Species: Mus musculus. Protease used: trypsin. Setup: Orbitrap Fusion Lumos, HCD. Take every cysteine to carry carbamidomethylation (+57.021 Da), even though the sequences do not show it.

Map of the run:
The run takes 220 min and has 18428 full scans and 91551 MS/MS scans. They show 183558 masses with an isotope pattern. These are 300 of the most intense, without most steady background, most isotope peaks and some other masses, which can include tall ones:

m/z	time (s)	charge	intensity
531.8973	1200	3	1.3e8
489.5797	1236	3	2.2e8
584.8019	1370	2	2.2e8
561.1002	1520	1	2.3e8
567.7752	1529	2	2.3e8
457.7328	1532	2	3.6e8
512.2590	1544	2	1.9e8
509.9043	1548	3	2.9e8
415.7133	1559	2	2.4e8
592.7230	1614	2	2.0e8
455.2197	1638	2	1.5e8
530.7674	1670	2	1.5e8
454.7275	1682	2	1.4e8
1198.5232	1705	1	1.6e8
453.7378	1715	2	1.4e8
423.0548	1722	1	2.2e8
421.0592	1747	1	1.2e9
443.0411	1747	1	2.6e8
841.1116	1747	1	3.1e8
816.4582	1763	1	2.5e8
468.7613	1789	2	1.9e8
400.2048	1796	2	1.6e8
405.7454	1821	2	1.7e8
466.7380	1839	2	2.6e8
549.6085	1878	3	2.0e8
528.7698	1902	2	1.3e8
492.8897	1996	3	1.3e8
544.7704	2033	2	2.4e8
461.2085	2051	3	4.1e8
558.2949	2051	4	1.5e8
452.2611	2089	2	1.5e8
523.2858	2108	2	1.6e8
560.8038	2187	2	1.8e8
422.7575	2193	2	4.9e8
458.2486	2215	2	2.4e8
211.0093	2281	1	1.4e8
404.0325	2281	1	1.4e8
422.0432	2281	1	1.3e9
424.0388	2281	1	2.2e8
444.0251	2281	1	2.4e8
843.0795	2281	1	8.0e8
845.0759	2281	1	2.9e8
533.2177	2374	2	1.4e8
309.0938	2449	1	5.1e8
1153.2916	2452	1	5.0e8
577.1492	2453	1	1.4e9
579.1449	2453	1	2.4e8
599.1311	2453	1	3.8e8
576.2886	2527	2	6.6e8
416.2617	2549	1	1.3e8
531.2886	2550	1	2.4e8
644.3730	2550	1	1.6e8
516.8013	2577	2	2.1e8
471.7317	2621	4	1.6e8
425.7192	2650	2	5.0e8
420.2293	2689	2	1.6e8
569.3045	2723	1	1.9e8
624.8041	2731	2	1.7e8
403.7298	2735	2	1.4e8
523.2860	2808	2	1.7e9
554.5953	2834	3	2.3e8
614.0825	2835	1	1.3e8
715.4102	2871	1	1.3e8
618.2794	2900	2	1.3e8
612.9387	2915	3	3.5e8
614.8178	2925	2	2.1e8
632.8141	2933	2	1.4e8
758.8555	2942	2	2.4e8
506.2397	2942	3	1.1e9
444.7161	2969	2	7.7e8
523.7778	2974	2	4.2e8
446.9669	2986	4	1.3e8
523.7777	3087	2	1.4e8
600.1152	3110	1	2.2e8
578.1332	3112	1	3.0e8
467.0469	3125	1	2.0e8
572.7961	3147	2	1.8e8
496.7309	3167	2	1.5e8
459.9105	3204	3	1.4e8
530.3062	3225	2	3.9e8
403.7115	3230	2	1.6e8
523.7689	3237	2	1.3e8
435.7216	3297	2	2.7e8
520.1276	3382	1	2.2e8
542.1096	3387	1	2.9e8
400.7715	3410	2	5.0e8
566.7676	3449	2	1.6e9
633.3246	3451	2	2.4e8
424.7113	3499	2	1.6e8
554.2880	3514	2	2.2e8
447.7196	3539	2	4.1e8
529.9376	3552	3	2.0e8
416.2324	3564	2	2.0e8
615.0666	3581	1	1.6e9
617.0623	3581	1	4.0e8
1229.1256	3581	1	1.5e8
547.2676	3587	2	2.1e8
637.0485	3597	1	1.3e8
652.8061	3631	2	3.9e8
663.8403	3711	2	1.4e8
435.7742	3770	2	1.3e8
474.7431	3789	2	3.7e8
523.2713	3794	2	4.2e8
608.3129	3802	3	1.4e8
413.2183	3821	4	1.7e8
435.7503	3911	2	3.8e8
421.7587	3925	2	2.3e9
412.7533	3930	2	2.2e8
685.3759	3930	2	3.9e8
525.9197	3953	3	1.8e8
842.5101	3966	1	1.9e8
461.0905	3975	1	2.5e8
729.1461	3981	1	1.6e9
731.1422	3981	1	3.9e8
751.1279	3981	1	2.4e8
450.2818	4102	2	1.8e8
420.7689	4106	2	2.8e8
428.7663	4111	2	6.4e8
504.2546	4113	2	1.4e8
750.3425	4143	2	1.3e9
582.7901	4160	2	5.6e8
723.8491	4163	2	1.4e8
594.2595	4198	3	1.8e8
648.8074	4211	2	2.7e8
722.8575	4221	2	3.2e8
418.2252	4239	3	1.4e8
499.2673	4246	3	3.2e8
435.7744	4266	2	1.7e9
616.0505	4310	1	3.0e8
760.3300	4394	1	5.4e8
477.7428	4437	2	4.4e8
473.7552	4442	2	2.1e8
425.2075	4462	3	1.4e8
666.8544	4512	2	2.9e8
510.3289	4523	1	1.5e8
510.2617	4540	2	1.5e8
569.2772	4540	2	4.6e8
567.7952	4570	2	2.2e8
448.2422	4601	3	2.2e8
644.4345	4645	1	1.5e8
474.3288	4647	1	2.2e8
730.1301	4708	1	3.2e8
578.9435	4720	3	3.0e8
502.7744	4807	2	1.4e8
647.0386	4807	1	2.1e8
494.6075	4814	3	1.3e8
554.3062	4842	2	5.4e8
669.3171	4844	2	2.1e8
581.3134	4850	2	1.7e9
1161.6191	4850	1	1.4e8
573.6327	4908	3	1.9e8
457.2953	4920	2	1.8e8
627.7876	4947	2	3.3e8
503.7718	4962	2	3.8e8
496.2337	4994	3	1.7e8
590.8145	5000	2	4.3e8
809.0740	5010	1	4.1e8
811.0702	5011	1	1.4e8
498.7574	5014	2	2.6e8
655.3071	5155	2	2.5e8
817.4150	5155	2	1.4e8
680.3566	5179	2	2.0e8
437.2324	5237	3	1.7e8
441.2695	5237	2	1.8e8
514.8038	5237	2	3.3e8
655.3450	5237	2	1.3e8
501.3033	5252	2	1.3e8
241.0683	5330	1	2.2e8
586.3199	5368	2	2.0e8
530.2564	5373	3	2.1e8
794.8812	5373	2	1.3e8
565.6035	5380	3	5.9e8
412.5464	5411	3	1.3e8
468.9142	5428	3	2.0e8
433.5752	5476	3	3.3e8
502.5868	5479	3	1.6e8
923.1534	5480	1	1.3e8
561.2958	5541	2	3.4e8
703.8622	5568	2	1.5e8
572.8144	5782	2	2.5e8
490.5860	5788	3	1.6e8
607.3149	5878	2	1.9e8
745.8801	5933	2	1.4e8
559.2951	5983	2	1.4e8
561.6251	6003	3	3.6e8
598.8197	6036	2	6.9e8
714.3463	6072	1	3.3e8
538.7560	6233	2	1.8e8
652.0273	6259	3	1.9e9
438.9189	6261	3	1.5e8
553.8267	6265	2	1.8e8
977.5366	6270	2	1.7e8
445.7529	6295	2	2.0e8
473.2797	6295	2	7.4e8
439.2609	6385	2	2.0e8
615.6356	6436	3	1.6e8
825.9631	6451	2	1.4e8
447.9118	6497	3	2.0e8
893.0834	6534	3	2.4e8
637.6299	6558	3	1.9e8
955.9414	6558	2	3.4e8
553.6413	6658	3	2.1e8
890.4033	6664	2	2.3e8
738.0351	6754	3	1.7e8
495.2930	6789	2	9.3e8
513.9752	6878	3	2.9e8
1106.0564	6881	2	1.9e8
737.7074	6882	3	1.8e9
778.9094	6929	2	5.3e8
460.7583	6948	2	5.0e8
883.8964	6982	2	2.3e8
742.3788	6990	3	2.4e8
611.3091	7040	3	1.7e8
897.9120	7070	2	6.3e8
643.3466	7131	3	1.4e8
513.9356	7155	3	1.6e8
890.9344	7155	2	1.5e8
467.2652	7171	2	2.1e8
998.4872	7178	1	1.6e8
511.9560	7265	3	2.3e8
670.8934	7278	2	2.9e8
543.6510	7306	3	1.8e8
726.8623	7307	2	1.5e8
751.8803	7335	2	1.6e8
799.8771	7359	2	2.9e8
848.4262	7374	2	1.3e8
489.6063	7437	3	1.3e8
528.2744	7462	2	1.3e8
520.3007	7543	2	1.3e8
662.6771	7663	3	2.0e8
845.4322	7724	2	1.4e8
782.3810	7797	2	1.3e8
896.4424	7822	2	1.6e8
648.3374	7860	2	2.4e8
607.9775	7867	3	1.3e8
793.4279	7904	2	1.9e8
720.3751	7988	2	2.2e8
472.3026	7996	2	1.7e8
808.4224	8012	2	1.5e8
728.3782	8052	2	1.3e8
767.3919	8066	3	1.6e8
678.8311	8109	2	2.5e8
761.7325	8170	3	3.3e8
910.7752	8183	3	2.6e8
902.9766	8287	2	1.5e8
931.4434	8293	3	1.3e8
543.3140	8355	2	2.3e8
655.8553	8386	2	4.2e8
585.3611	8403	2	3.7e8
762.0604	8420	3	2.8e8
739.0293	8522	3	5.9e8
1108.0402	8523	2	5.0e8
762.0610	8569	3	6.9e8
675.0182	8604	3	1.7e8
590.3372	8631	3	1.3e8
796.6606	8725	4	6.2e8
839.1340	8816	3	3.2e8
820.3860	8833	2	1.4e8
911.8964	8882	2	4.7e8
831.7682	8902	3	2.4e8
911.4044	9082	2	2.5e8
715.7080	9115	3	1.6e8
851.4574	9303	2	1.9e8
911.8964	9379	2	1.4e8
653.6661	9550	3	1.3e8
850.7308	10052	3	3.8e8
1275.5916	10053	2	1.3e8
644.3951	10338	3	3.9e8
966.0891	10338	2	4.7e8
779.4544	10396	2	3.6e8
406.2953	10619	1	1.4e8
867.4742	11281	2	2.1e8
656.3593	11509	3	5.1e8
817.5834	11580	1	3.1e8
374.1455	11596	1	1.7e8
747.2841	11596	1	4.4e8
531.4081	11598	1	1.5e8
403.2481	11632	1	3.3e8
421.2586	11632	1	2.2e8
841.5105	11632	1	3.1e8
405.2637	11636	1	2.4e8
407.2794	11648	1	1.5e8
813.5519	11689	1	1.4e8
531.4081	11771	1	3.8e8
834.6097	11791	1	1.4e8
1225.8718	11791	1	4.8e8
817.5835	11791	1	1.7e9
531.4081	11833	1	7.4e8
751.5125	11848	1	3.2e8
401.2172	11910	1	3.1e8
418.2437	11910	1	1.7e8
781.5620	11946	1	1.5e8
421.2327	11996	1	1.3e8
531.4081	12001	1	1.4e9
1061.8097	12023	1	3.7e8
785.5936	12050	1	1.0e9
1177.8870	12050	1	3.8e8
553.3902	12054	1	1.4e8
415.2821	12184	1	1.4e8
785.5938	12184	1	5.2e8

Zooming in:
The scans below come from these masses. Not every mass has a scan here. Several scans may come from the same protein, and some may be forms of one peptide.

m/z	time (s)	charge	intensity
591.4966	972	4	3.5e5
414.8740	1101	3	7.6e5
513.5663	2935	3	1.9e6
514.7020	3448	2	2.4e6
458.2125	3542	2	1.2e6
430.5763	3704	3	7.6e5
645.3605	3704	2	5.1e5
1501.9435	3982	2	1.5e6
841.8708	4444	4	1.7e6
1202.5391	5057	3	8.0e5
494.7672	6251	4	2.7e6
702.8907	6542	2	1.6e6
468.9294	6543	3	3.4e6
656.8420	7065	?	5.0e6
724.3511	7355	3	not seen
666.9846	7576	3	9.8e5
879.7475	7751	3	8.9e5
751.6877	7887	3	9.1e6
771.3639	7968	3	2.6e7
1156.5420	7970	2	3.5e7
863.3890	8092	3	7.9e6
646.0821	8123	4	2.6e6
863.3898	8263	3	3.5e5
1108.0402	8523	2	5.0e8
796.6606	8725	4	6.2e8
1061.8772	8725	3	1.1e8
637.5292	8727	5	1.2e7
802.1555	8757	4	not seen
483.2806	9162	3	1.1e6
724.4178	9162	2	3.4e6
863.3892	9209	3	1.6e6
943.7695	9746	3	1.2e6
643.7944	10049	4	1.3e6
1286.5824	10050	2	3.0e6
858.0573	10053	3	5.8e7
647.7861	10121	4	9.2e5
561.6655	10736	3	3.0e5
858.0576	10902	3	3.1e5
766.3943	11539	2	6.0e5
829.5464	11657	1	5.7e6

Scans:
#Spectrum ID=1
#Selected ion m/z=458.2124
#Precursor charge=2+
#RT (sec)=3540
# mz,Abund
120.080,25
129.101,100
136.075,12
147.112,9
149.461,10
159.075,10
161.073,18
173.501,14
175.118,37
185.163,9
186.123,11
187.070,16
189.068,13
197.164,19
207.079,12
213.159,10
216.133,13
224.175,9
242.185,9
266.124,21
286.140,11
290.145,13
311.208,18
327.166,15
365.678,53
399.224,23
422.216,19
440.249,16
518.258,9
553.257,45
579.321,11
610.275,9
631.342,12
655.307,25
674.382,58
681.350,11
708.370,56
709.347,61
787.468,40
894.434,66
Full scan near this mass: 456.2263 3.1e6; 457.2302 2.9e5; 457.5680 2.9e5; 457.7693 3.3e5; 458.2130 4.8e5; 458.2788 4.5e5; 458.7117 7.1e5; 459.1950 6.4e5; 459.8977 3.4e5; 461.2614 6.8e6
Suggested sequence: HQGVMVGMG
Posterior probability: 0.98
Protein: Actin, cytoplasmic 2 (Actg1, P63260) (or a close relative)
Peak assignments:
207.079: y2
266.124: b2
422.216: b4
553.257: b5
709.347: b7
189.068: y2-H2O
681.350: a7

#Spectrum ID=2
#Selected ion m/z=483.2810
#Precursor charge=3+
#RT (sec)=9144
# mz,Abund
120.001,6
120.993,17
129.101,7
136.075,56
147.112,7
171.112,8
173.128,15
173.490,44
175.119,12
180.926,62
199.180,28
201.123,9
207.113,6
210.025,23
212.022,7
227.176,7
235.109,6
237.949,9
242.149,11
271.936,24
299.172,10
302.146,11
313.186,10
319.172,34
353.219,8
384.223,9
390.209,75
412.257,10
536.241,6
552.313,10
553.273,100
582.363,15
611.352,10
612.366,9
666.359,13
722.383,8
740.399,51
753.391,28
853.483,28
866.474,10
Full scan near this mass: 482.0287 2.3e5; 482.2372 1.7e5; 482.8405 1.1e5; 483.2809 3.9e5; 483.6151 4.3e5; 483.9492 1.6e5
Suggested sequence: VAIQAVLSLYASGR
Posterior probability: 0.99
Protein: Actin, cytoplasmic 2 (Actg1, P63260) (or a close relative)
Peak assignments:
175.119: y1
319.172: y3
390.209: y4
553.273: y5
666.359: y6
753.391: y7
866.474: y8
171.112: b2
412.257: b4
582.363: b6
302.146: y3-NH3
536.241: y5-NH3
173.128: int LS-CO
201.123: int LS
207.113: int YA-CO
235.109: int YA
242.149: int IQ
299.172: int QAV
313.186: int AIQ
384.223: int AIQA
136.075: Y immonium

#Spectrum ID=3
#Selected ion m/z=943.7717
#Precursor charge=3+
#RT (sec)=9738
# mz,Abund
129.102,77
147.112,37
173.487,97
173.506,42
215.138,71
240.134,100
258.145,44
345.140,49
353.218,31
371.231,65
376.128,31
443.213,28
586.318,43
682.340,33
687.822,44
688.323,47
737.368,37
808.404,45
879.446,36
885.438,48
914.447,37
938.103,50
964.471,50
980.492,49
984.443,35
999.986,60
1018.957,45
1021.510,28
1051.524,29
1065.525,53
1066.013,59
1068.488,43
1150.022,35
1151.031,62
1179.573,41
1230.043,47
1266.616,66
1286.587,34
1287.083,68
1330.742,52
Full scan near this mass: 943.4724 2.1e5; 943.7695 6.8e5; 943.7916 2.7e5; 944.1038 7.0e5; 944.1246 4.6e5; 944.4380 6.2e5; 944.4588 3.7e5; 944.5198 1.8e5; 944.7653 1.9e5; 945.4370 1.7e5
Suggested sequence: EKLCYVALDFEQEMATAASSSSLEK + a sodium ion in place of a proton (+21.982 Da) (site open)
Posterior probability: 0.40
Protein: Actin, cytoplasmic 2 (Actg1, P63260) (or a close relative), if the peptide is right
Peak assignments:
147.112: y1
737.368: y7
808.404: y8
879.446: y9
980.492: y10
1051.524: y11
1018.957: y19²⁺
1068.488: y20²⁺
1150.022: y21²⁺
1230.043: y22²⁺
1286.587: y23²⁺
258.145: b2
371.231: b3
129.102: y1-H2O
240.134: b2-H2O
353.218: b3-H2O
938.103: p-NH3³⁺
1287.083: y23²⁺ 13C

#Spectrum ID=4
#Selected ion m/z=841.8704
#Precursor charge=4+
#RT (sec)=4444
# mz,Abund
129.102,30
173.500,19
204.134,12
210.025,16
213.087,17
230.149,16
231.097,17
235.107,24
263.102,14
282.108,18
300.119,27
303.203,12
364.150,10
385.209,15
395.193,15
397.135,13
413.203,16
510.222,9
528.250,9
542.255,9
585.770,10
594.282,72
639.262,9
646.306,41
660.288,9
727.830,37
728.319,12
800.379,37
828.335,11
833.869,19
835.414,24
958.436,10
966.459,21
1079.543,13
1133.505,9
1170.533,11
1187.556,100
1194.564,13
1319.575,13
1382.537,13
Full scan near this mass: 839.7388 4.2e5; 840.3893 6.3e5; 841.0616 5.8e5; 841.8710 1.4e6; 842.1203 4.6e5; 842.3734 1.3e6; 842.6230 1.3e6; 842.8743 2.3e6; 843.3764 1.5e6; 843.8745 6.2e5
Suggested sequence: DFTKPQQCGAGEMAEDPDSIPSTQQPHAAHN
Posterior probability: 0.60
Protein: Isoform 2 of Deoxynucleoside triphosphate triphosphohydrolase SAMHD1 (Samhd1, Q60710-2) (or a close relative), if the peptide is right
Peak assignments:
646.306: y6
1187.556: y11
594.282: y11²⁺
800.379: y15²⁺
263.102: b2
364.150: b3
1133.505: b10
1319.575: b12
660.288: b12²⁺
1170.533: y11-NH3
585.770: y11-NH3²⁺
235.107: a2
213.087: int DP
230.149: int TK
282.108: int PDS-H2O
300.119: int PDS
385.209: int SIPS
413.203: int PDSI
542.255: int PSTQQ

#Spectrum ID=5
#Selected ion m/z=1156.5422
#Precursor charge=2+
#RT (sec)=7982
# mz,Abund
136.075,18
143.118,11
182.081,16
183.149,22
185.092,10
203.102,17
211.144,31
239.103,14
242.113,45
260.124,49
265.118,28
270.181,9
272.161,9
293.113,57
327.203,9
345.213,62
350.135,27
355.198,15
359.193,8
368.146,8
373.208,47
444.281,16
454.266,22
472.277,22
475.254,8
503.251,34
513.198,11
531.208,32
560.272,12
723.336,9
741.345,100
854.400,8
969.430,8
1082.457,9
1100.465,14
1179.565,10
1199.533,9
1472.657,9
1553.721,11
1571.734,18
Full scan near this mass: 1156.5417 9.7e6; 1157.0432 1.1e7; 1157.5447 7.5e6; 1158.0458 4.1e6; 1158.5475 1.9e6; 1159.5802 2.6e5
Suggested sequence: TTGIVMDSGDGVTHTVPIYEGY
Posterior probability: 0.99
Protein: Actin, cytoplasmic 2 (Actg1, P63260) (or a close relative)
Peak assignments:
182.081: y1
239.103: y2
368.146: y3
531.208: y4
741.345: y6
1179.565: y10
203.102: b2
260.124: b3
373.208: b4
472.277: b5
1472.657: b15
1571.734: b16
350.135: y3-H2O
513.198: y4-H2O
723.336: y6-H2O
185.092: b2-H2O
242.113: b3-H2O
355.198: b4-H2O
454.266: b5-H2O
1553.721: b16-H2O
345.213: a4
444.281: a5
183.149: int PI-CO
211.144: int PI
265.118: int YE-CO
270.181: int GIV
272.161: int TGI
293.113: int YE
503.251: int PIYE
560.272: int PIYEG
136.075: Y immonium

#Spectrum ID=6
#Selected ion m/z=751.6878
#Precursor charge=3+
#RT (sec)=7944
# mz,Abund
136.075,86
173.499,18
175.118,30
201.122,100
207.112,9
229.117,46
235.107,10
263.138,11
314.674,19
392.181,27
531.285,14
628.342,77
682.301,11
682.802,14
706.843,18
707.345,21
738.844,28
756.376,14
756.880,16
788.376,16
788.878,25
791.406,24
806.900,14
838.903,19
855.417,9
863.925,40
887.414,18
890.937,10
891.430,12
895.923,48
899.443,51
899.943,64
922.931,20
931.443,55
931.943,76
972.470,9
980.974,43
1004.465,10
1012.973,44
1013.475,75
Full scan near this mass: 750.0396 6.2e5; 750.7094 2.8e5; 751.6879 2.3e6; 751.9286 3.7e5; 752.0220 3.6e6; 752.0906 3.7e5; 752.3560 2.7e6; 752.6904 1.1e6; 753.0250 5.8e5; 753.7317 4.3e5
Suggested sequence: no confident match

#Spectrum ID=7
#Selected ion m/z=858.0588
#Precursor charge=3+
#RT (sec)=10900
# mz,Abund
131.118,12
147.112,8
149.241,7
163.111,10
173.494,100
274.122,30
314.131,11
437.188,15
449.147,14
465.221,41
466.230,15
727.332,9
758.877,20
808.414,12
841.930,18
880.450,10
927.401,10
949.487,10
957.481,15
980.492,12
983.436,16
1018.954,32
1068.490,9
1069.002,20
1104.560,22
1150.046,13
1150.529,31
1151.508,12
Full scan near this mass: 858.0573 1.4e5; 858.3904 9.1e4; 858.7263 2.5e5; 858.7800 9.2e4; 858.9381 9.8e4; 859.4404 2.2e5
Suggested sequence: LCYVALDFEQEMATAASSSSLEK plus a sodium ion in place of a proton (+21.982 Da), site not determined
Posterior probability: 0.40
Protein: Actin, cytoplasmic 2 (Actg1, P63260) (or a close relative), if the peptide is right
Peak assignments:
147.112: y1
808.414: y8
980.492: y10
983.436: y18²⁺
1018.954: y19²⁺
1068.490: y20²⁺
274.122: b2
437.188: b3

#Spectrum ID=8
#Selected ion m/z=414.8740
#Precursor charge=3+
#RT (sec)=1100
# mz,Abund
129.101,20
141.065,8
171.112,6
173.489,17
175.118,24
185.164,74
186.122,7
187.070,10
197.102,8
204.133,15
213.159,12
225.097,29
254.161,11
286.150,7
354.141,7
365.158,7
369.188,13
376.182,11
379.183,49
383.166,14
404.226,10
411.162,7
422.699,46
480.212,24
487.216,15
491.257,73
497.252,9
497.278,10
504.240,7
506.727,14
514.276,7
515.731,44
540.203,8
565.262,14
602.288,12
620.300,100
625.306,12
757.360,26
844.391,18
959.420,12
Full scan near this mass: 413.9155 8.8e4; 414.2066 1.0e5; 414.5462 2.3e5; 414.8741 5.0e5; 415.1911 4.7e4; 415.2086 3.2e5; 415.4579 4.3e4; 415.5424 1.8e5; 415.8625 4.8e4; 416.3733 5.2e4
Suggested sequence: LVADSHESTQR
Posterior probability: 0.99
Protein: Proteasome activator complex subunit 4 (Psme4, Q5SSW2)
Peak assignments:
175.118: y1
404.226: y3
491.257: y4
620.300: y5
757.360: y6
379.183: y6²⁺
844.391: y7
422.699: y7²⁺
959.420: y8
480.212: y8²⁺
515.731: y9²⁺
565.262: y10²⁺
213.159: b2
286.150: y2-NH3
602.288: y5-H2O
506.727: y9-H2O²⁺
185.164: a2
171.112: int VA
187.070: int AD
197.102: int SH-CO
225.097: int SH
354.141: int SHE
411.162: int ADSH
Probable co-eluting peptide: RPDQQLQGDGK, charge 3, m/z 414.55; its peaks: y2 204.133, b2 254.161, b3 369.188, y4 376.182, y5 504.240, b5 625.306

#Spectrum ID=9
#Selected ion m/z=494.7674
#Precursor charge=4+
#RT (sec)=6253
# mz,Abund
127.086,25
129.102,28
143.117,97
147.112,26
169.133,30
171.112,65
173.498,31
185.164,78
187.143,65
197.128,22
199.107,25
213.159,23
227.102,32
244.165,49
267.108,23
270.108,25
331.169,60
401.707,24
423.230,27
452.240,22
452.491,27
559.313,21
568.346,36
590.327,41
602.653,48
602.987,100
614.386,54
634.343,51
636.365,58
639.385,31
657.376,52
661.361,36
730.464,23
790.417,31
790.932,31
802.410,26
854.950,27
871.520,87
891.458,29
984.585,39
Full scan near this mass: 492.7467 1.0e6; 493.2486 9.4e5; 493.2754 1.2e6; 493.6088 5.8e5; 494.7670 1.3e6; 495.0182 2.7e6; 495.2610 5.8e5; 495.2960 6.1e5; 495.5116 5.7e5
Suggested sequence: VAPEEHPVLLTEAPLNPK with a sodium ion in place of a proton (+21.982 Da) (unlocalised)
Posterior probability: 0.90
Protein: Actin, cytoplasmic 2 (Actg1, P63260) (or a close relative)
Peak assignments:
147.112: y1
244.165: y2
568.346: y5
639.385: y6
790.417: y7
891.458: y8
559.313: y10²⁺
657.376: y12²⁺
854.950: y15²⁺
602.653: y16³⁺
452.240: y16⁴⁺
171.112: b2
129.102: y1-H2O
143.117: a2
452.491: y16⁴⁺ 13C
602.987: y16³⁺ 13C

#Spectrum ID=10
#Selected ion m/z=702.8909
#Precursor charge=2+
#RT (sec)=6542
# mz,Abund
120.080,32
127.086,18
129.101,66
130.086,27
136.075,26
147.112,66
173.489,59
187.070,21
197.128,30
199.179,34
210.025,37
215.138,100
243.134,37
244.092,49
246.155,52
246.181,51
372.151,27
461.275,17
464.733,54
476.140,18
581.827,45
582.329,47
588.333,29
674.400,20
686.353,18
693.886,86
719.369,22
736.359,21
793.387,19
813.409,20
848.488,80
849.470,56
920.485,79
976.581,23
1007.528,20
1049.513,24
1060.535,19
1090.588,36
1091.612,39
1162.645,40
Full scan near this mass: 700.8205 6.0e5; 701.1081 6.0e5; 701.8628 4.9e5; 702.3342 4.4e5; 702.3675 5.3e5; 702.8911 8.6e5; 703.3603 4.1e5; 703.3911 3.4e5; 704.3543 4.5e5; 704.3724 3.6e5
Suggested sequence: EIADKFINEVVK
Posterior probability: 0.99
Protein: 4-trimethylaminobutyraldehyde dehydrogenase (Aldh9a1, Q9JLJ2)
Peak assignments:
147.112: y1
246.181: y2
588.333: y5
848.488: y7
976.581: y8
1091.612: y9
1162.645: y10
581.827: y10²⁺
243.134: b2
1060.535: b9
129.101: y1-H2O
130.086: y1-NH3
686.353: b6-H2O
215.138: a2
693.886: p-H2O²⁺
187.070: int AD
244.092: int NE
120.080: F immonium
582.329: y10²⁺ 13C

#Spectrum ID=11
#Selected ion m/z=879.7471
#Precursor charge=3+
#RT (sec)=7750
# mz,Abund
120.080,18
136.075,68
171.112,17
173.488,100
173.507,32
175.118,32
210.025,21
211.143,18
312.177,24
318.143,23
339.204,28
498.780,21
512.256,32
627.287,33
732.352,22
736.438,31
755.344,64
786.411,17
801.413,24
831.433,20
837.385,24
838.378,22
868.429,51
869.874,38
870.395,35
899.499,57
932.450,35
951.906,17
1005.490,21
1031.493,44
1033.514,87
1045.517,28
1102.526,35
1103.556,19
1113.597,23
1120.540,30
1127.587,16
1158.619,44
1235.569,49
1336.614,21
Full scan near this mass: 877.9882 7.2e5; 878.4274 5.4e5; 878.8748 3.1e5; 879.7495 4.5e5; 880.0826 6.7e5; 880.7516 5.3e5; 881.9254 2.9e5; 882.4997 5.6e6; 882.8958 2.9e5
Suggested sequence: LPLQANVYPMCTM[Oxidation]AYIQDAEHR
Posterior probability: 0.55
Next best: LPLQANVYPM[Oxidation]CTMAYIQDAEHR (0.40)
Protein: Alpha-mannosidase 2 (Man2a1, P27046)
Peak assignments (first sequence):
175.118: y1
312.177: y2
512.256: y4
627.287: y5
755.344: y6
868.429: y7
1031.493: y8
1102.526: y9
869.874: y14²⁺
211.143: b2
736.438: b7
899.499: b8
1127.587: b10
339.204: int PLQ
136.075: Y immonium

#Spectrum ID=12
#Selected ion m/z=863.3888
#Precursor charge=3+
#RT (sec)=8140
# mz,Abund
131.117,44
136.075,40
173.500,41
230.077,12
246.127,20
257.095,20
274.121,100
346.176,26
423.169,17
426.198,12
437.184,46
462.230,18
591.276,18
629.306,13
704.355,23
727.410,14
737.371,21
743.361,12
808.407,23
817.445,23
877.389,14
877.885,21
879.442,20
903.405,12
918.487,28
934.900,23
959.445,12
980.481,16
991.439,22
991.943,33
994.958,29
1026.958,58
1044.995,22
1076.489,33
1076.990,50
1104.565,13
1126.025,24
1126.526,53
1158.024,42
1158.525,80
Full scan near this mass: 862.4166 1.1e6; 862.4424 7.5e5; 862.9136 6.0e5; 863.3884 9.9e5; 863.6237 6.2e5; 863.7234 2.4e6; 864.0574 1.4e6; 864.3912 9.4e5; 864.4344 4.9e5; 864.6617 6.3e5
Suggested sequence: LCYVALDFEQEM[Oxidation]ATAASSSSLEK with a sodium ion in place of a proton (+21.982 Da) (unlocalised)
Posterior probability: 0.40
Protein: Actin, cytoplasmic 2 (Actg1, P63260) (or a close relative), if the peptide is right
Peak assignments:
737.371: y7
808.407: y8
879.442: y9
980.481: y10
877.389: y16²⁺
934.900: y17²⁺
991.439: y18²⁺
1026.958: y19²⁺
1076.489: y20²⁺
1158.024: y21²⁺
274.121: b2
437.184: b3
591.276: y12-NH3²⁺
959.445: y18-CH4SO²⁺
994.958: y19-CH4SO²⁺
1126.025: y21-CH4SO²⁺
246.127: a2
423.169: int CYV
136.075: Y immonium
877.885: y16²⁺ 13C
991.943: y18²⁺ 13C
1076.990: y20²⁺ 13C
1126.526: y21-CH4SO²⁺ 13C
1158.525: y21²⁺ 13C

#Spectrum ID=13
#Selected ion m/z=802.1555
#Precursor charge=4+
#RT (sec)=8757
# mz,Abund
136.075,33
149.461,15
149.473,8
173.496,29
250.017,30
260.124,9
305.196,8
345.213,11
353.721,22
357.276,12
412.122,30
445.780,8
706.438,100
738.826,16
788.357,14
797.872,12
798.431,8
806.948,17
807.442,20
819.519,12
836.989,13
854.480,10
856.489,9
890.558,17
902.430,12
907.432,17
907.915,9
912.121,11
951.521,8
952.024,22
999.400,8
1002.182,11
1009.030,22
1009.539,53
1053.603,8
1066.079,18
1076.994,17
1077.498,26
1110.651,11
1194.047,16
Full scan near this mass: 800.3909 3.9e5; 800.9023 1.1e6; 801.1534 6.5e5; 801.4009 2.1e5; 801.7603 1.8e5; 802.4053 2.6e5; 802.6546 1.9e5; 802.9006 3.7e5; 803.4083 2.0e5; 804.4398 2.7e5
Suggested sequence: TTGIVMDSGDGVTHTVPIYEGYALPHAILR + a sodium ion in place of a proton (+21.982 Da) (site open)
Posterior probability: 0.40
Protein: Actin, cytoplasmic 2 (Actg1, P63260) (or a close relative), if the peptide is right
Peak assignments:
305.196: y5²⁺
706.438: y6
353.721: y6²⁺
819.519: y7
890.558: y8
445.780: y8²⁺
1110.651: y10
806.948: y14²⁺
856.489: y15²⁺
912.121: y25³⁺
260.124: b3
999.400: b10
902.430: b18²⁺
1076.994: b21²⁺
1194.047: b23²⁺
345.213: y6-NH3²⁺
798.431: y14-NH3²⁺
738.826: b15-H2O²⁺
788.357: b16-H2O²⁺
136.075: Y immonium
1077.498: b21²⁺ 13C

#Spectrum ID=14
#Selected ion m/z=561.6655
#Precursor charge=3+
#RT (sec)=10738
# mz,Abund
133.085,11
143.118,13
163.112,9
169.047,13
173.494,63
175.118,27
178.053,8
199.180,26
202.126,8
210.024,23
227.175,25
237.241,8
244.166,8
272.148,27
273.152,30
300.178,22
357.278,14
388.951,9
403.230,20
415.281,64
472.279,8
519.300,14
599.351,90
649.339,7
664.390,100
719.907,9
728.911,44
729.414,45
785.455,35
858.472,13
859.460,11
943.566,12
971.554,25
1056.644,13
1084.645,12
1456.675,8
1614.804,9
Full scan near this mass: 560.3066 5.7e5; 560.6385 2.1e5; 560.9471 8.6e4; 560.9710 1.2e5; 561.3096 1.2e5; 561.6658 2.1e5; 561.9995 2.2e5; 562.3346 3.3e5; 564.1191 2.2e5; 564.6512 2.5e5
Suggested sequence: ILEPGLNVLIPVLDR with a sodium ion in place of a proton (+21.982 Da) (unlocalised)
Posterior probability: 0.90
Protein: Stomatin-like protein 2, mitochondrial (Stoml2, Q99JB2)
Peak assignments:
175.118: y1
403.230: y3
599.351: y5
300.178: y5²⁺
728.911: y13²⁺
785.455: y14²⁺
227.175: b2
858.472: b8
971.554: b9
1084.645: b10
719.907: y13-H2O²⁺
199.180: a2
1056.644: a10
729.414: y13²⁺ 13C

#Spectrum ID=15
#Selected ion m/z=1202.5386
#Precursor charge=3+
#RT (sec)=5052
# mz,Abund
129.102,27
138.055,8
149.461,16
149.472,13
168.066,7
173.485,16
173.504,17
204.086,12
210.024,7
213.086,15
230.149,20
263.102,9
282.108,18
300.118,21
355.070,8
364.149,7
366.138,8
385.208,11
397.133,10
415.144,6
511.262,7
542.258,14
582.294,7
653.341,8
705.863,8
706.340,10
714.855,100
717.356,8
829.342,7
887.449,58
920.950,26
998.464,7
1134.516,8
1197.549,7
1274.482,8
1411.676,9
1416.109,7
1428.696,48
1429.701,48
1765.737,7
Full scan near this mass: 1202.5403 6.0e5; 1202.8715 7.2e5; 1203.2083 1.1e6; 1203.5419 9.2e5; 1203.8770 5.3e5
Suggested sequence: DFTKPQQCGAGEMAEDPDSIPSTQQPHAAHNQL
Posterior probability: 0.90
Protein: Isoform 2 of Deoxynucleoside triphosphate triphosphohydrolase SAMHD1 (Samhd1, Q60710-2) (or a close relative)
Peak assignments:
511.262: y4
582.294: y5
653.341: y6
887.449: y8
1428.696: y13
714.855: y13²⁺
920.950: y17²⁺
263.102: b2
364.149: b3
717.356: b6
1765.737: b16
1411.676: y13-NH3
706.340: y13-NH3²⁺
213.086: int DP
230.149: int TK
282.108: int PDS-H2O
300.118: int PDS
385.208: int SIPS
415.144: int DPDS
542.258: int PSTQQ
1429.701: y13 13C

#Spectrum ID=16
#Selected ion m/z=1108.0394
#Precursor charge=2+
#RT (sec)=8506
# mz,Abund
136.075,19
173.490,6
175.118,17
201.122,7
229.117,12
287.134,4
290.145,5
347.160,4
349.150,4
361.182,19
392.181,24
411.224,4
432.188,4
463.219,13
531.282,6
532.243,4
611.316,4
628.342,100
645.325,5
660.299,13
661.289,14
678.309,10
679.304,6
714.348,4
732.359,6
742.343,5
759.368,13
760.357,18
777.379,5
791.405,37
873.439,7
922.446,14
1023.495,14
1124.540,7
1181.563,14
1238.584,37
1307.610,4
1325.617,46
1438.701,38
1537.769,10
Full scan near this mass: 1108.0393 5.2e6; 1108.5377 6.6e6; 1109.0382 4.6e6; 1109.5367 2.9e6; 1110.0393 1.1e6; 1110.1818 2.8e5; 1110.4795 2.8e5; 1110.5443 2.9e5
Suggested sequence: DLYANTVLSGGTTMYPGIADR
Posterior probability: 0.50
Next best: DLYANTVLSGGTTMYPGLADR (0.50)
Protein: Actin, cytoplasmic 2 (Actg1, P63260) (or a close relative)
Peak assignments (first sequence):
175.118: y1
290.145: y2
361.182: y3
628.342: y6
791.405: y7
922.446: y8
1023.495: y9
1124.540: y10
1181.563: y11
1238.584: y12
1325.617: y13
1438.701: y14
1537.769: y15
229.117: b2
392.181: b3
463.219: b4
678.309: b6
777.379: b7
611.316: y6-NH3
1307.610: y13-H2O
660.299: b6-H2O
661.289: b6-NH3
759.368: b7-H2O
760.357: b7-NH3
873.439: b8-NH3
201.122: a2
287.134: int ANT
349.150: int YAN
136.075: Y immonium

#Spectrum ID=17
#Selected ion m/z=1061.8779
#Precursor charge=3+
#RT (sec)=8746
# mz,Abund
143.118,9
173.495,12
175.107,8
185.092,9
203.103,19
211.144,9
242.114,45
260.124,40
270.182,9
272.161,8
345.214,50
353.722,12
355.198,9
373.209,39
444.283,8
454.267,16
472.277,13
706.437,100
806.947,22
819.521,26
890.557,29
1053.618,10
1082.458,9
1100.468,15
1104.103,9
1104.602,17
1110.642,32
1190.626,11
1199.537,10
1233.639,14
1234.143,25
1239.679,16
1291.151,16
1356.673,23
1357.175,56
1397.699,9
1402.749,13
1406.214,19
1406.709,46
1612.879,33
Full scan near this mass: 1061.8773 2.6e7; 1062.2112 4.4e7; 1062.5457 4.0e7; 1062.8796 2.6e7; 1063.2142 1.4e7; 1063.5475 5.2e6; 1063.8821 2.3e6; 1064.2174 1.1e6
Against scan 5, the neutral mass is about 871.54 Da heavier. The peaks in common include scan 5's b2, b3, b4 and b5. Moved by the same mass: that scan's y1 to 1053.618 (y9 here), y2 to 1110.642 (y10 here), y3 to 1239.679 (y11 here), y4 to 1402.749 (y12 here), y6 to 1612.879 (y14 here).
Suggested sequence: TTGIVMDSGDGVTHTVPIYEGYALPHAILR
Posterior probability: 0.99
Protein: Actin, cytoplasmic 2 (Actg1, P63260) (or a close relative)
Peak assignments:
706.437: y6
353.722: y6²⁺
819.521: y7
890.557: y8
1053.618: y9
1110.642: y10
1239.679: y11
1402.749: y12
1612.879: y14
806.947: y14²⁺
1104.103: y20²⁺
1233.639: y23²⁺
1291.151: y24²⁺
1406.214: y26²⁺
203.103: b2
260.124: b3
373.209: b4
472.277: b5
1397.699: y26-NH3²⁺
185.092: b2-H2O
242.114: b3-H2O
355.198: b4-H2O
454.267: b5-H2O
175.107: a2
345.214: a4
444.283: a5
211.144: int PI
270.182: int GIV
272.161: int TGI
1104.602: y20²⁺ 13C
1234.143: y23²⁺ 13C
1406.709: y26²⁺ 13C

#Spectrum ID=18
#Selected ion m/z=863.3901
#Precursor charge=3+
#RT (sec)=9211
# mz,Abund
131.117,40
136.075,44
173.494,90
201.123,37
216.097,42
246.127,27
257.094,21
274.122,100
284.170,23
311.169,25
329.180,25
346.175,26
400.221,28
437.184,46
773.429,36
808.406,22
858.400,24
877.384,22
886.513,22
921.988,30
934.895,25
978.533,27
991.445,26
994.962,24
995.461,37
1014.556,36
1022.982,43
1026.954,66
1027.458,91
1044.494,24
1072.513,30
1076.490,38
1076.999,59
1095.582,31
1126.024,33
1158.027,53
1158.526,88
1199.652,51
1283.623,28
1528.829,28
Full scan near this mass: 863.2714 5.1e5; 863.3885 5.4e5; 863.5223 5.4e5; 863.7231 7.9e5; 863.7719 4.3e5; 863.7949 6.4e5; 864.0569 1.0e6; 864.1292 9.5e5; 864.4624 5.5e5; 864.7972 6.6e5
Suggested sequence: LCYVALDFEQEM[Oxidation]ATAASSSSLEK, carrying a sodium ion in place of a proton (+21.982 Da) at an undetermined site
Posterior probability: 0.40
Protein: Actin, cytoplasmic 2 (Actg1, P63260) (or a close relative), if the peptide is right
Peak assignments:
808.406: y8
877.384: y16²⁺
934.895: y17²⁺
991.445: y18²⁺
1026.954: y19²⁺
1076.490: y20²⁺
1158.027: y21²⁺
274.122: b2
437.184: b3
994.962: y19-CH4SO²⁺
1044.494: y20-CH4SO²⁺
1126.024: y21-CH4SO²⁺
246.127: a2
136.075: Y immonium
995.461: y19-CH4SO²⁺ 13C
1027.458: y19²⁺ 13C
1076.999: y20²⁺ 13C
1158.526: y21²⁺ 13C

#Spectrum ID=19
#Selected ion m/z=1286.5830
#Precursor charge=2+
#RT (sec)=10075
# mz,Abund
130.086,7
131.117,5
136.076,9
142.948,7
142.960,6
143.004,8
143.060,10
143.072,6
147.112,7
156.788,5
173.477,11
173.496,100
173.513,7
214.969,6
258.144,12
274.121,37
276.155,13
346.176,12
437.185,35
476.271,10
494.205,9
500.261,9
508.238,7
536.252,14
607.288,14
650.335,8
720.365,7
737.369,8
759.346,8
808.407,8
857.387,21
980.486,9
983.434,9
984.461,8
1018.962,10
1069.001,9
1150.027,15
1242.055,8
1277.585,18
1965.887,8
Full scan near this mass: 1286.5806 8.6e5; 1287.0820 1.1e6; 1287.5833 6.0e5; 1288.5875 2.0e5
Suggested sequence: LCYVALDFEQEMATAASSSSLEK with a sodium ion in place of a proton (+21.982 Da) (unlocalised)
Posterior probability: 0.90
Protein: Actin, cytoplasmic 2 (Actg1, P63260) (or a close relative)
Peak assignments:
147.112: y1
276.155: y2
476.271: y4
650.335: y6
737.369: y7
808.407: y8
980.486: y10
1965.887: y18
983.434: y18²⁺
1018.962: y19²⁺
1150.027: y21²⁺
274.121: b2
437.185: b3
536.252: b4
607.288: b5
720.365: b6
857.387: b7
130.086: y1-NH3
258.144: y2-H2O
1277.585: p-H2O²⁺
494.205: int CYVA
136.076: Y immonium

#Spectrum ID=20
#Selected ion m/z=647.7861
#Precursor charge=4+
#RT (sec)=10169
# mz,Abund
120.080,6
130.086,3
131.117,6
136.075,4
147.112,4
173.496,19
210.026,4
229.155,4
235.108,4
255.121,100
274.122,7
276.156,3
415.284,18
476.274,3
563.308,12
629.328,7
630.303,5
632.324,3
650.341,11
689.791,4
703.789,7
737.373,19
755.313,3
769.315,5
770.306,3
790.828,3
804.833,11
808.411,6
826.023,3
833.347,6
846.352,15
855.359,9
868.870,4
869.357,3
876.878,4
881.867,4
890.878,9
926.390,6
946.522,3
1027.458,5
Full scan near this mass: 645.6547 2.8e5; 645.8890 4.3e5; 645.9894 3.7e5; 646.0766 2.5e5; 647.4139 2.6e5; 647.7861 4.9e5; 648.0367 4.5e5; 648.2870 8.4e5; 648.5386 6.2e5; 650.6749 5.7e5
Suggested sequence: LCY[Phospho]VALGFEQEM[Oxidation]ATAASSSSLEK
Posterior probability: 0.85
Protein: a variant or close relative of Actin, cytoplasmic 2 (Actg1, P63260)
Peak assignments:
147.112: y1
276.156: y2
476.274: y4
563.308: y5
650.341: y6
737.373: y7
808.411: y8
274.122: b2
130.086: y1-NH3
632.324: y6-H2O
120.080: F immonium
136.075: Y immonium

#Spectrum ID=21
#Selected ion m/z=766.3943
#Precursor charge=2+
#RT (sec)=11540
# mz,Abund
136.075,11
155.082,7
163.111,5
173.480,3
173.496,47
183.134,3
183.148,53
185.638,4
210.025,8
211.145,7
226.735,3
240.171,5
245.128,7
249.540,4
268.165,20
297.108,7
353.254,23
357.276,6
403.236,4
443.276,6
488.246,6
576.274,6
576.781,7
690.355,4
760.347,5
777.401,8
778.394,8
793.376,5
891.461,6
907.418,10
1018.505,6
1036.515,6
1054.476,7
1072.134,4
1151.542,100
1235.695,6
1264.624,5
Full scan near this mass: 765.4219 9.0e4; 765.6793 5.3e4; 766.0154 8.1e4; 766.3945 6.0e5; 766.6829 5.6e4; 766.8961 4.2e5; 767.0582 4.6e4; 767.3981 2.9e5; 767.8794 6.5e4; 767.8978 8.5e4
Suggested sequence: not identified

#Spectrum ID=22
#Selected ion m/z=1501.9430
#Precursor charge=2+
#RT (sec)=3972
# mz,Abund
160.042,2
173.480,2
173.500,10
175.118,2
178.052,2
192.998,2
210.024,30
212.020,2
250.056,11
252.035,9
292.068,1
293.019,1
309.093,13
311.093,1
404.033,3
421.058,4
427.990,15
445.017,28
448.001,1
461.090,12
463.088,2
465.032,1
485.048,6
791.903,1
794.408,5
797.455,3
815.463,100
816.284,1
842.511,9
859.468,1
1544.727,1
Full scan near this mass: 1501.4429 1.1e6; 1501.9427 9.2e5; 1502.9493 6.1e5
Suggested sequence: unknown

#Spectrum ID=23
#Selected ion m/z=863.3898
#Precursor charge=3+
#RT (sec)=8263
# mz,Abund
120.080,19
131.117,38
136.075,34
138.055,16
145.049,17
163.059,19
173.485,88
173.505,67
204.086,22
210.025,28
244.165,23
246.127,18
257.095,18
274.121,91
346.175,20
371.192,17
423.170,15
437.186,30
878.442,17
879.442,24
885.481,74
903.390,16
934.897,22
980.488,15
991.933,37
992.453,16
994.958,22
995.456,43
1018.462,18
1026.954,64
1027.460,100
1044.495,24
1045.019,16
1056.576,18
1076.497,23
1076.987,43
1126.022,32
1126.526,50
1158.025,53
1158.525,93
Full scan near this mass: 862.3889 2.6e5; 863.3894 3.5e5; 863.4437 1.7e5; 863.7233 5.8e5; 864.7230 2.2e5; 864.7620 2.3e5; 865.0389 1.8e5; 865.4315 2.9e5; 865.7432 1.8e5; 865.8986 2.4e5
Suggested sequence: LCYVALDFEQEM[Oxidation]ATAASSSSLEK and a sodium ion in place of a proton (+21.982 Da), position not fixed by the fragments
Posterior probability: 0.40
Protein: Actin, cytoplasmic 2 (Actg1, P63260) (or a close relative), if the peptide is right
Peak assignments:
879.442: y9
980.488: y10
934.897: y17²⁺
1026.954: y19²⁺
1076.497: y20²⁺
1158.025: y21²⁺
274.121: b2
437.186: b3
994.958: y19-CH4SO²⁺
1044.495: y20-CH4SO²⁺
1126.022: y21-CH4SO²⁺
246.127: a2
423.170: int CYV
120.080: F immonium
136.075: Y immonium
995.456: y19-CH4SO²⁺ 13C
1027.460: y19²⁺ 13C
1126.526: y21-CH4SO²⁺ 13C
1158.525: y21²⁺ 13C

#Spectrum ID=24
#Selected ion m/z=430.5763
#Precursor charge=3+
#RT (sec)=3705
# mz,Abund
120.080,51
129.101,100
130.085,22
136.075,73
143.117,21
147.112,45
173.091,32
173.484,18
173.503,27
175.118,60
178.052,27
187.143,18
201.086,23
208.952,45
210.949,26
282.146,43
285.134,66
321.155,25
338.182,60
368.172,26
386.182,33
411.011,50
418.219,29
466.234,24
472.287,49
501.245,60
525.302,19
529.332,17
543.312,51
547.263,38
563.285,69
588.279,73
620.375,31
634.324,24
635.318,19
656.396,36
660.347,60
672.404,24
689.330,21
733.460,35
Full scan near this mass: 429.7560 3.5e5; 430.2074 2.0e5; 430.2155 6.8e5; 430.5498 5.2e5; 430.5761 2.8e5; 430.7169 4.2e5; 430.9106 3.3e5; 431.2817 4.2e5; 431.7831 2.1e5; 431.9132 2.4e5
Suggested sequence: KEITALAPSTMK
Posterior probability: 0.90
Protein: Actin, cytoplasmic 2 (Actg1, P63260) (or a close relative)
Peak assignments:
147.112: y1
466.234: y4
563.285: y5
282.146: y5²⁺
634.324: y6
543.312: b5
656.396: b6
129.101: y1-H2O
130.085: y1-NH3
525.302: b5-H2O

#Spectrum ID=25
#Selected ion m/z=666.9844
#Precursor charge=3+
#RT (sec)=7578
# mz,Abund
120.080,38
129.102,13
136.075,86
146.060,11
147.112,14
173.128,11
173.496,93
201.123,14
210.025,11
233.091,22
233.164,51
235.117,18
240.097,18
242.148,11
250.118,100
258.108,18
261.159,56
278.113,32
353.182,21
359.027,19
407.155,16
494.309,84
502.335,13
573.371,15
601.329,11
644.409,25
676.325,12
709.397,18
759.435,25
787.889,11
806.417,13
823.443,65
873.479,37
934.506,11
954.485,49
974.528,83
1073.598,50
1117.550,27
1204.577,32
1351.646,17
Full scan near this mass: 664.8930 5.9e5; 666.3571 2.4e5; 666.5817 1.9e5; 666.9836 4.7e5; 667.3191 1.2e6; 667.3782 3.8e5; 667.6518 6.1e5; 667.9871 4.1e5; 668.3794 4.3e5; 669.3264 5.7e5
Suggested sequence: NYEQLFSYMNSQPHLK
Posterior probability: 0.99
Protein: Alpha-mannosidase 2 (Man2a1, P27046)
Peak assignments:
147.112: y1
494.309: y4
709.397: y6
823.443: y7
954.485: y8
1117.550: y9
1204.577: y10
1351.646: y11
676.325: y11²⁺
278.113: b2
407.155: b3
129.102: y1-H2O
806.417: y7-NH3
787.889: y13-H2O²⁺
250.118: a2
233.164: int LF-CO
235.117: int PH
240.097: int EQ-H2O
242.148: int QL
258.108: int EQ
261.159: int LF
120.080: F immonium
136.075: Y immonium

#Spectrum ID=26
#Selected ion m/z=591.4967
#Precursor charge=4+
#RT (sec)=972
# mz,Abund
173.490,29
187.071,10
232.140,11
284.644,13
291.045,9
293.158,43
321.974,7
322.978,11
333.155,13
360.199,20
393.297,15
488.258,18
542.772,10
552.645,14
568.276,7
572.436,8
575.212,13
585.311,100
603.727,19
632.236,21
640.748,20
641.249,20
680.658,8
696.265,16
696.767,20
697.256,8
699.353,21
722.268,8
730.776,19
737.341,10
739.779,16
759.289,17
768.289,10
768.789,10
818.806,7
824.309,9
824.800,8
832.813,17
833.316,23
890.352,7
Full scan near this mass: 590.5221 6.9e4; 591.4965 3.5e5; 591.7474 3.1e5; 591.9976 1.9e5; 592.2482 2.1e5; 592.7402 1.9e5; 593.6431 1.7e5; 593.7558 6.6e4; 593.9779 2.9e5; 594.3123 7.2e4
Suggested sequence: GEGDHNHDTGEGGQSGENPQQGR
Posterior probability: 0.99
Protein: Spermine oxidase (Smox, Q99K82)
Peak assignments:
232.140: y2
360.199: y3
488.258: y4
585.311: y5
293.158: y5²⁺
699.353: y6
187.071: b2
575.212: b11²⁺
603.727: b12²⁺
632.236: b13²⁺
696.265: b14²⁺
739.779: b15²⁺
768.289: b16²⁺
832.813: b17²⁺
568.276: y5-NH3
284.644: y5-NH3²⁺
730.776: b15-H2O²⁺
759.289: b16-H2O²⁺
696.767: b14²⁺ 13C
768.789: b16²⁺ 13C
833.316: b17²⁺ 13C

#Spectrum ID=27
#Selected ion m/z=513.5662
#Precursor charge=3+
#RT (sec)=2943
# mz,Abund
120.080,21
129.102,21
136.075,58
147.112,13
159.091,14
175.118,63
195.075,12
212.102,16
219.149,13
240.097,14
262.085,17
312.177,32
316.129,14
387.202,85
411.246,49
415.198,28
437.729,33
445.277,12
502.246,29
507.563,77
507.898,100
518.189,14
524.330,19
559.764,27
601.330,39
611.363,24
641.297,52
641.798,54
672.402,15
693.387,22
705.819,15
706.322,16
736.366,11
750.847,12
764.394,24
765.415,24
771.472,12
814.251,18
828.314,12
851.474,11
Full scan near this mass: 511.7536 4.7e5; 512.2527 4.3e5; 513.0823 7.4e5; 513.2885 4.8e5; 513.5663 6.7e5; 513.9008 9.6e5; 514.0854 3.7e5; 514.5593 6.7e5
Suggested sequence: QEYDESGPSIVHR + a sodium ion in place of a proton (+21.982 Da) (site open)
Posterior probability: 0.90
Protein: Actin, cytoplasmic 2 (Actg1, P63260) (or a close relative)
Peak assignments:
175.118: y1
312.177: y2
411.246: y3
524.330: y4
611.363: y5
502.246: y9²⁺
559.764: y10²⁺
641.297: y11²⁺
705.819: y12²⁺
240.097: b2-H2O
518.189: b4-H2O
814.251: b7-NH3
507.563: p-H2O³⁺
507.898: p-NH3³⁺
136.075: Y immonium
641.798: y11²⁺ 13C
706.322: y12²⁺ 13C

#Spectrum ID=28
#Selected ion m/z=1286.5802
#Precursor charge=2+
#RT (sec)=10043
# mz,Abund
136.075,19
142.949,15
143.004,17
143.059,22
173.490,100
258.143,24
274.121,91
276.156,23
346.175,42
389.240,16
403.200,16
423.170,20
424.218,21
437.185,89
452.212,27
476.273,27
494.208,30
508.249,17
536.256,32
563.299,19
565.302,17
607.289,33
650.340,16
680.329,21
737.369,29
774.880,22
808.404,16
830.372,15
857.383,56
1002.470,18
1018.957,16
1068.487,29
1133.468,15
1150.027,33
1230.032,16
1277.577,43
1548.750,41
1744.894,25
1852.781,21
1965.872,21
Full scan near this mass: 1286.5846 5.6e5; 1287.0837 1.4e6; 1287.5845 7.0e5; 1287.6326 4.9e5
Same precursor as scan 19. A modification may sit on another residue here, which would move the fragments between the two sites. Shared peaks include scan 19's y2, y4, y6, y7, y8, y18, y19²⁺ and y21²⁺.
Suggested sequence: LCYVALDFEQEMATAASSSSLEK, carrying a sodium ion in place of a proton (+21.982 Da) at an undetermined site
Posterior probability: 0.90
Protein: Actin, cytoplasmic 2 (Actg1, P63260) (or a close relative)
Peak assignments:
276.156: y2
389.240: y3
476.273: y4
563.299: y5
650.340: y6
737.369: y7
808.404: y8
1852.781: y17
1965.872: y18
1018.957: y19²⁺
1068.487: y20²⁺
1150.027: y21²⁺
1230.032: y22²⁺
274.121: b2
437.185: b3
536.256: b4
607.289: b5
258.143: y2-H2O
1277.577: p-H2O²⁺
423.170: int CYV
494.208: int CYVA
136.075: Y immonium

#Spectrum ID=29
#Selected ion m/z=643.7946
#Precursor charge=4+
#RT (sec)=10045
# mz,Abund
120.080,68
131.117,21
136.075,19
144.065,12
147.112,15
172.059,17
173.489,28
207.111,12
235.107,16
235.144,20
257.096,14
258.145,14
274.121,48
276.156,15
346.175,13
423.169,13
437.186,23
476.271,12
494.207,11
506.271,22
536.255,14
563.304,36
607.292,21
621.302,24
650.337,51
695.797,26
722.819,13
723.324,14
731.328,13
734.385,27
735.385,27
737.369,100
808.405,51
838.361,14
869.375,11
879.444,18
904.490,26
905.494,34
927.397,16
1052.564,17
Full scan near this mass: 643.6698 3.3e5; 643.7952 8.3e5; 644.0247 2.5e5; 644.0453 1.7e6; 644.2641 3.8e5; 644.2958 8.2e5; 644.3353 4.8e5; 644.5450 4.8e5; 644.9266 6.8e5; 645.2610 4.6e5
The same neutral mass as scan 19, in a different charge state and at about the same time. A modification may sit on another residue here, which would move the fragments between the two sites. The peaks in common include that scan's b4, b5, y1, y2, y4, y6, y7 and y8.
Suggested sequence: LCYVALDFEQEMATAASSSSLEK and a sodium ion in place of a proton (+21.982 Da), position not fixed by the fragments
Posterior probability: 0.90
Protein: Actin, cytoplasmic 2 (Actg1, P63260) (or a close relative)
Peak assignments:
147.112: y1
276.156: y2
476.271: y4
563.304: y5
650.337: y6
737.369: y7
808.405: y8
879.444: y9
731.328: y14²⁺
274.121: b2
437.186: b3
536.255: b4
607.292: b5
258.145: y2-H2O
722.819: y14-NH3²⁺
423.169: int CYV
494.207: int CYVA
120.080: F immonium
136.075: Y immonium
723.324: y14-NH3²⁺ 13C

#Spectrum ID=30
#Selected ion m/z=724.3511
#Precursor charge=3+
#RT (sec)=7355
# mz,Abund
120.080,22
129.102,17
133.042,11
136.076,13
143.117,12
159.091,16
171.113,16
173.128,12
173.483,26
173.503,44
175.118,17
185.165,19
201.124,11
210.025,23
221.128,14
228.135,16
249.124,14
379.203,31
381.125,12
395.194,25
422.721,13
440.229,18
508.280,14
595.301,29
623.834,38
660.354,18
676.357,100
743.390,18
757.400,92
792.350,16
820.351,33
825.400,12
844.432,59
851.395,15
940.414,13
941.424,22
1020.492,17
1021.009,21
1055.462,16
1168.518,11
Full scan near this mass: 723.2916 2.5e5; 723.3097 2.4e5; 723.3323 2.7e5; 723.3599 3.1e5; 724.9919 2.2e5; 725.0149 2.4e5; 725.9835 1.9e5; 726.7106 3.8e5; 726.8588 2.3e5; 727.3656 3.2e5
Suggested sequence: YGCPWGVPPEAISPGNVQSR
Posterior probability: 0.90
Protein: Alpha-mannosidase 2 (Man2a1, P27046)
Peak assignments:
175.118: y1
757.400: y7
379.203: y7²⁺
844.432: y8
422.721: y8²⁺
676.357: y13²⁺
381.125: b3
820.351: b7
792.350: a7
173.128: int IS-CO
201.124: int IS
228.135: int VQ
395.194: int PPEA
440.229: int PWGV
508.280: int PPEAI
133.042: C(cam) immonium
136.076: Y immonium
159.091: W immonium

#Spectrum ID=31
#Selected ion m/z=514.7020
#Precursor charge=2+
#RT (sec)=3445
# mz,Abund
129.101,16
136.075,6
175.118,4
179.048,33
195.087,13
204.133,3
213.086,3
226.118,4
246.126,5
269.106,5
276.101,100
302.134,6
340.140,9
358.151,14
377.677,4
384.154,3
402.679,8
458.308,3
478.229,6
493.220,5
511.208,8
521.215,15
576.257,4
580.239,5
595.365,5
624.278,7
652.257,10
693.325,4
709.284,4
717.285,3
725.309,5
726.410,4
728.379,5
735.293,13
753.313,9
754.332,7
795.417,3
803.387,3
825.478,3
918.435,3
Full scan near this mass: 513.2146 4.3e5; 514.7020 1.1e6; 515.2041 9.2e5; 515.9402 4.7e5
Suggested sequence: HGYYMTPC
Posterior probability: 0.99
Protein: 4-trimethylaminobutyraldehyde dehydrogenase (Aldh9a1, Q9JLJ2)
Peak assignments:
179.048: y1
276.101: y2
195.087: b2
358.151: b3
521.215: b4
652.257: b5
753.313: b6
340.140: b3-H2O
735.293: b6-H2O
493.220: a4
725.309: a6
384.154: int GYY
136.075: Y immonium

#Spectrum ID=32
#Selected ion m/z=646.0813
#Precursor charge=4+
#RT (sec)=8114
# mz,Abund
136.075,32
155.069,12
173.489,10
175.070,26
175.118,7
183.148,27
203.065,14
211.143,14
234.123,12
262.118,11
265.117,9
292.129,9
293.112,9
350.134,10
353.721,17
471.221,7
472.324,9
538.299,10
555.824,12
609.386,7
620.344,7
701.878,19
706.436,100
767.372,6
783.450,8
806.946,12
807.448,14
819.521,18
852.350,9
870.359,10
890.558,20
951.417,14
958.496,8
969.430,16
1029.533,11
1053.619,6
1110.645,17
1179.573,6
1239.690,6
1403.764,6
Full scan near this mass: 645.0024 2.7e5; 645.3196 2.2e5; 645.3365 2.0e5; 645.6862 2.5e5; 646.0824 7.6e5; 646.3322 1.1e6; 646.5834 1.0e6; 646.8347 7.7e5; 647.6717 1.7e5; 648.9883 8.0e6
Against scan 17, the neutral mass is about 602.32 Da lighter. Recurring here: scan 17's y6, y6²⁺, y7, y8, y9, y10, y11 and y14²⁺.
Suggested sequence: DSGDGVTHTVPIYEGYALPHAILR
Posterior probability: 0.99
Protein: Actin, cytoplasmic 2 (Actg1, P63260) (or a close relative)
Peak assignments:
175.118: y1
472.324: y4
609.386: y5
706.436: y6
353.721: y6²⁺
819.521: y7
890.558: y8
1053.619: y9
1110.645: y10
555.824: y10²⁺
1239.690: y11
620.344: y11²⁺
701.878: y12²⁺
806.946: y14²⁺
538.299: y14³⁺
203.065: b2
870.359: b9
969.430: b10
1179.573: b12
852.350: b9-H2O
951.417: b10-H2O
175.070: a2
183.148: int PI-CO
211.143: int PI
265.117: int YE-CO
292.129: int GYA
293.112: int YE
350.134: int YEG
136.075: Y immonium
807.448: y14²⁺ 13C

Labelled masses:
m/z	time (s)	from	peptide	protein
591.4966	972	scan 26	GEGDHNHDTGEGGQSGENPQQGR	Smox
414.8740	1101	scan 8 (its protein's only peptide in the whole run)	LVADSHESTQR	Psme4 (rests on one peptide)
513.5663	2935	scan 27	QEYDESGPSIVHR plus a sodium ion in place of a proton (+21.982 Da), site not determined	Actg1 (or a close relative)
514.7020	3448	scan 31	HGYYMTPC	Aldh9a1
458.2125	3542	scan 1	HQGVMVGMG	Actg1 (or a close relative)
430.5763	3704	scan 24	KEITALAPSTMK	Actg1 (or a close relative)
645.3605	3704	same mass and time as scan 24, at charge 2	KEITALAPSTMK	Actg1 (or a close relative)
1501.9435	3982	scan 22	unknown	-
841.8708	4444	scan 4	DFTKPQQCGAGEMAEDPDSIPSTQQPHAAHN (uncertain)	Samhd1 (or a close relative), if the peptide is right
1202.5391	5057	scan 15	DFTKPQQCGAGEMAEDPDSIPSTQQPHAAHNQL	Samhd1 (or a close relative)
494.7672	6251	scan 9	VAPEEHPVLLTEAPLNPK + a sodium ion in place of a proton (+21.982 Da) (site open)	Actg1 (or a close relative)
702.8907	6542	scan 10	EIADKFINEVVK	Aldh9a1
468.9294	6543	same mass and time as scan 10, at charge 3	EIADKFINEVVK	Aldh9a1
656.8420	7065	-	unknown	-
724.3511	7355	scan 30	YGCPWGVPPEAISPGNVQSR	Man2a1
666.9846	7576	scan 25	NYEQLFSYMNSQPHLK	Man2a1
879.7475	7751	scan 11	LPLQANVYPMCTM[Oxidation]AYIQDAEHR (site uncertain)	Man2a1
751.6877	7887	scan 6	unknown	-
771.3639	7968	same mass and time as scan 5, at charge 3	TTGIVMDSGDGVTHTVPIYEGY	Actg1 (or a close relative)
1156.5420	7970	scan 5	TTGIVMDSGDGVTHTVPIYEGY	Actg1 (or a close relative)
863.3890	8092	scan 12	LCYVALDFEQEM[Oxidation]ATAASSSSLEK, carrying a sodium ion in place of a proton (+21.982 Da) at an undetermined site (only a guess)	Actg1 (or a close relative), if the peptide is right
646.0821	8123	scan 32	DSGDGVTHTVPIYEGYALPHAILR	Actg1 (or a close relative)
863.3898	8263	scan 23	LCYVALDFEQEM[Oxidation]ATAASSSSLEK with a sodium ion in place of a proton (+21.982 Da) (unlocalised) (only a guess)	Actg1 (or a close relative), if the peptide is right
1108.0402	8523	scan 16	DLYANTVLSGGTTMYPGIADR (I or L uncertain)	Actg1 (or a close relative)
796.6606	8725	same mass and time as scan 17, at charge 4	TTGIVMDSGDGVTHTVPIYEGYALPHAILR	Actg1 (or a close relative)
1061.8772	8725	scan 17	TTGIVMDSGDGVTHTVPIYEGYALPHAILR	Actg1 (or a close relative)
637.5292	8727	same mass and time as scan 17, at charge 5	TTGIVMDSGDGVTHTVPIYEGYALPHAILR	Actg1 (or a close relative)
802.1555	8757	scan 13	TTGIVMDSGDGVTHTVPIYEGYALPHAILR + a sodium ion in place of a proton (+21.982 Da) (site open) (only a guess)	Actg1 (or a close relative), if the peptide is right
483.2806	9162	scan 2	VAIQAVLSLYASGR	Actg1 (or a close relative)
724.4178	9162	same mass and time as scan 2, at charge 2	VAIQAVLSLYASGR	Actg1 (or a close relative)
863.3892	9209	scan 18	LCYVALDFEQEM[Oxidation]ATAASSSSLEK with a sodium ion in place of a proton (+21.982 Da); the site is not settled (only a guess)	Actg1 (or a close relative), if the peptide is right
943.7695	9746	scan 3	EKLCYVALDFEQEMATAASSSSLEK plus a sodium ion in place of a proton (+21.982 Da), site not determined (only a guess)	Actg1 (or a close relative), if the peptide is right
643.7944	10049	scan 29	LCYVALDFEQEMATAASSSSLEK and a sodium ion in place of a proton (+21.982 Da), position not fixed by the fragments	Actg1 (or a close relative)
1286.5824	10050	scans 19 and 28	LCYVALDFEQEMATAASSSSLEK with a sodium ion in place of a proton (+21.982 Da) (unlocalised)	Actg1 (or a close relative)
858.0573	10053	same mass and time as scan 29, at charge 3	LCYVALDFEQEMATAASSSSLEK with a sodium ion in place of a proton (+21.982 Da) (unlocalised)	Actg1 (or a close relative)
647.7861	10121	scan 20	LCY[Phospho]VALGFEQEM[Oxidation]ATAASSSSLEK	a variant or close relative of Actg1
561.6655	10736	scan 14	ILEPGLNVLIPVLDR + a sodium ion in place of a proton (+21.982 Da) (site open)	Stoml2
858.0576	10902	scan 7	LCYVALDFEQEMATAASSSSLEK with a sodium ion in place of a proton (+21.982 Da); the site is not settled (only a guess)	Actg1 (or a close relative), if the peptide is right
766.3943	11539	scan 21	unknown	-
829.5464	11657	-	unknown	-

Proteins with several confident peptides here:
- Scans 1, 2, 5, 9, 16, 17, 19, 20, 24, 27, 28, 29 and 32: 11 peptides of Actin, cytoplasmic 2 (Actg1, P63260) or of its close relatives. Scans 3, 7, 12, 13, 18 and 23 may belong here too.
- Scans 10 and 31: 2 peptides of 4-trimethylaminobutyraldehyde dehydrogenase (Aldh9a1, Q9JLJ2). These scans cover residues 299-310 and 369-376 of its 494 residues.
- Scans 11, 25 and 30: 3 peptides of Alpha-mannosidase 2 (Man2a1, P27046). These scans cover residues 379-398, 440-455 and 911-932 of its 1150 residues.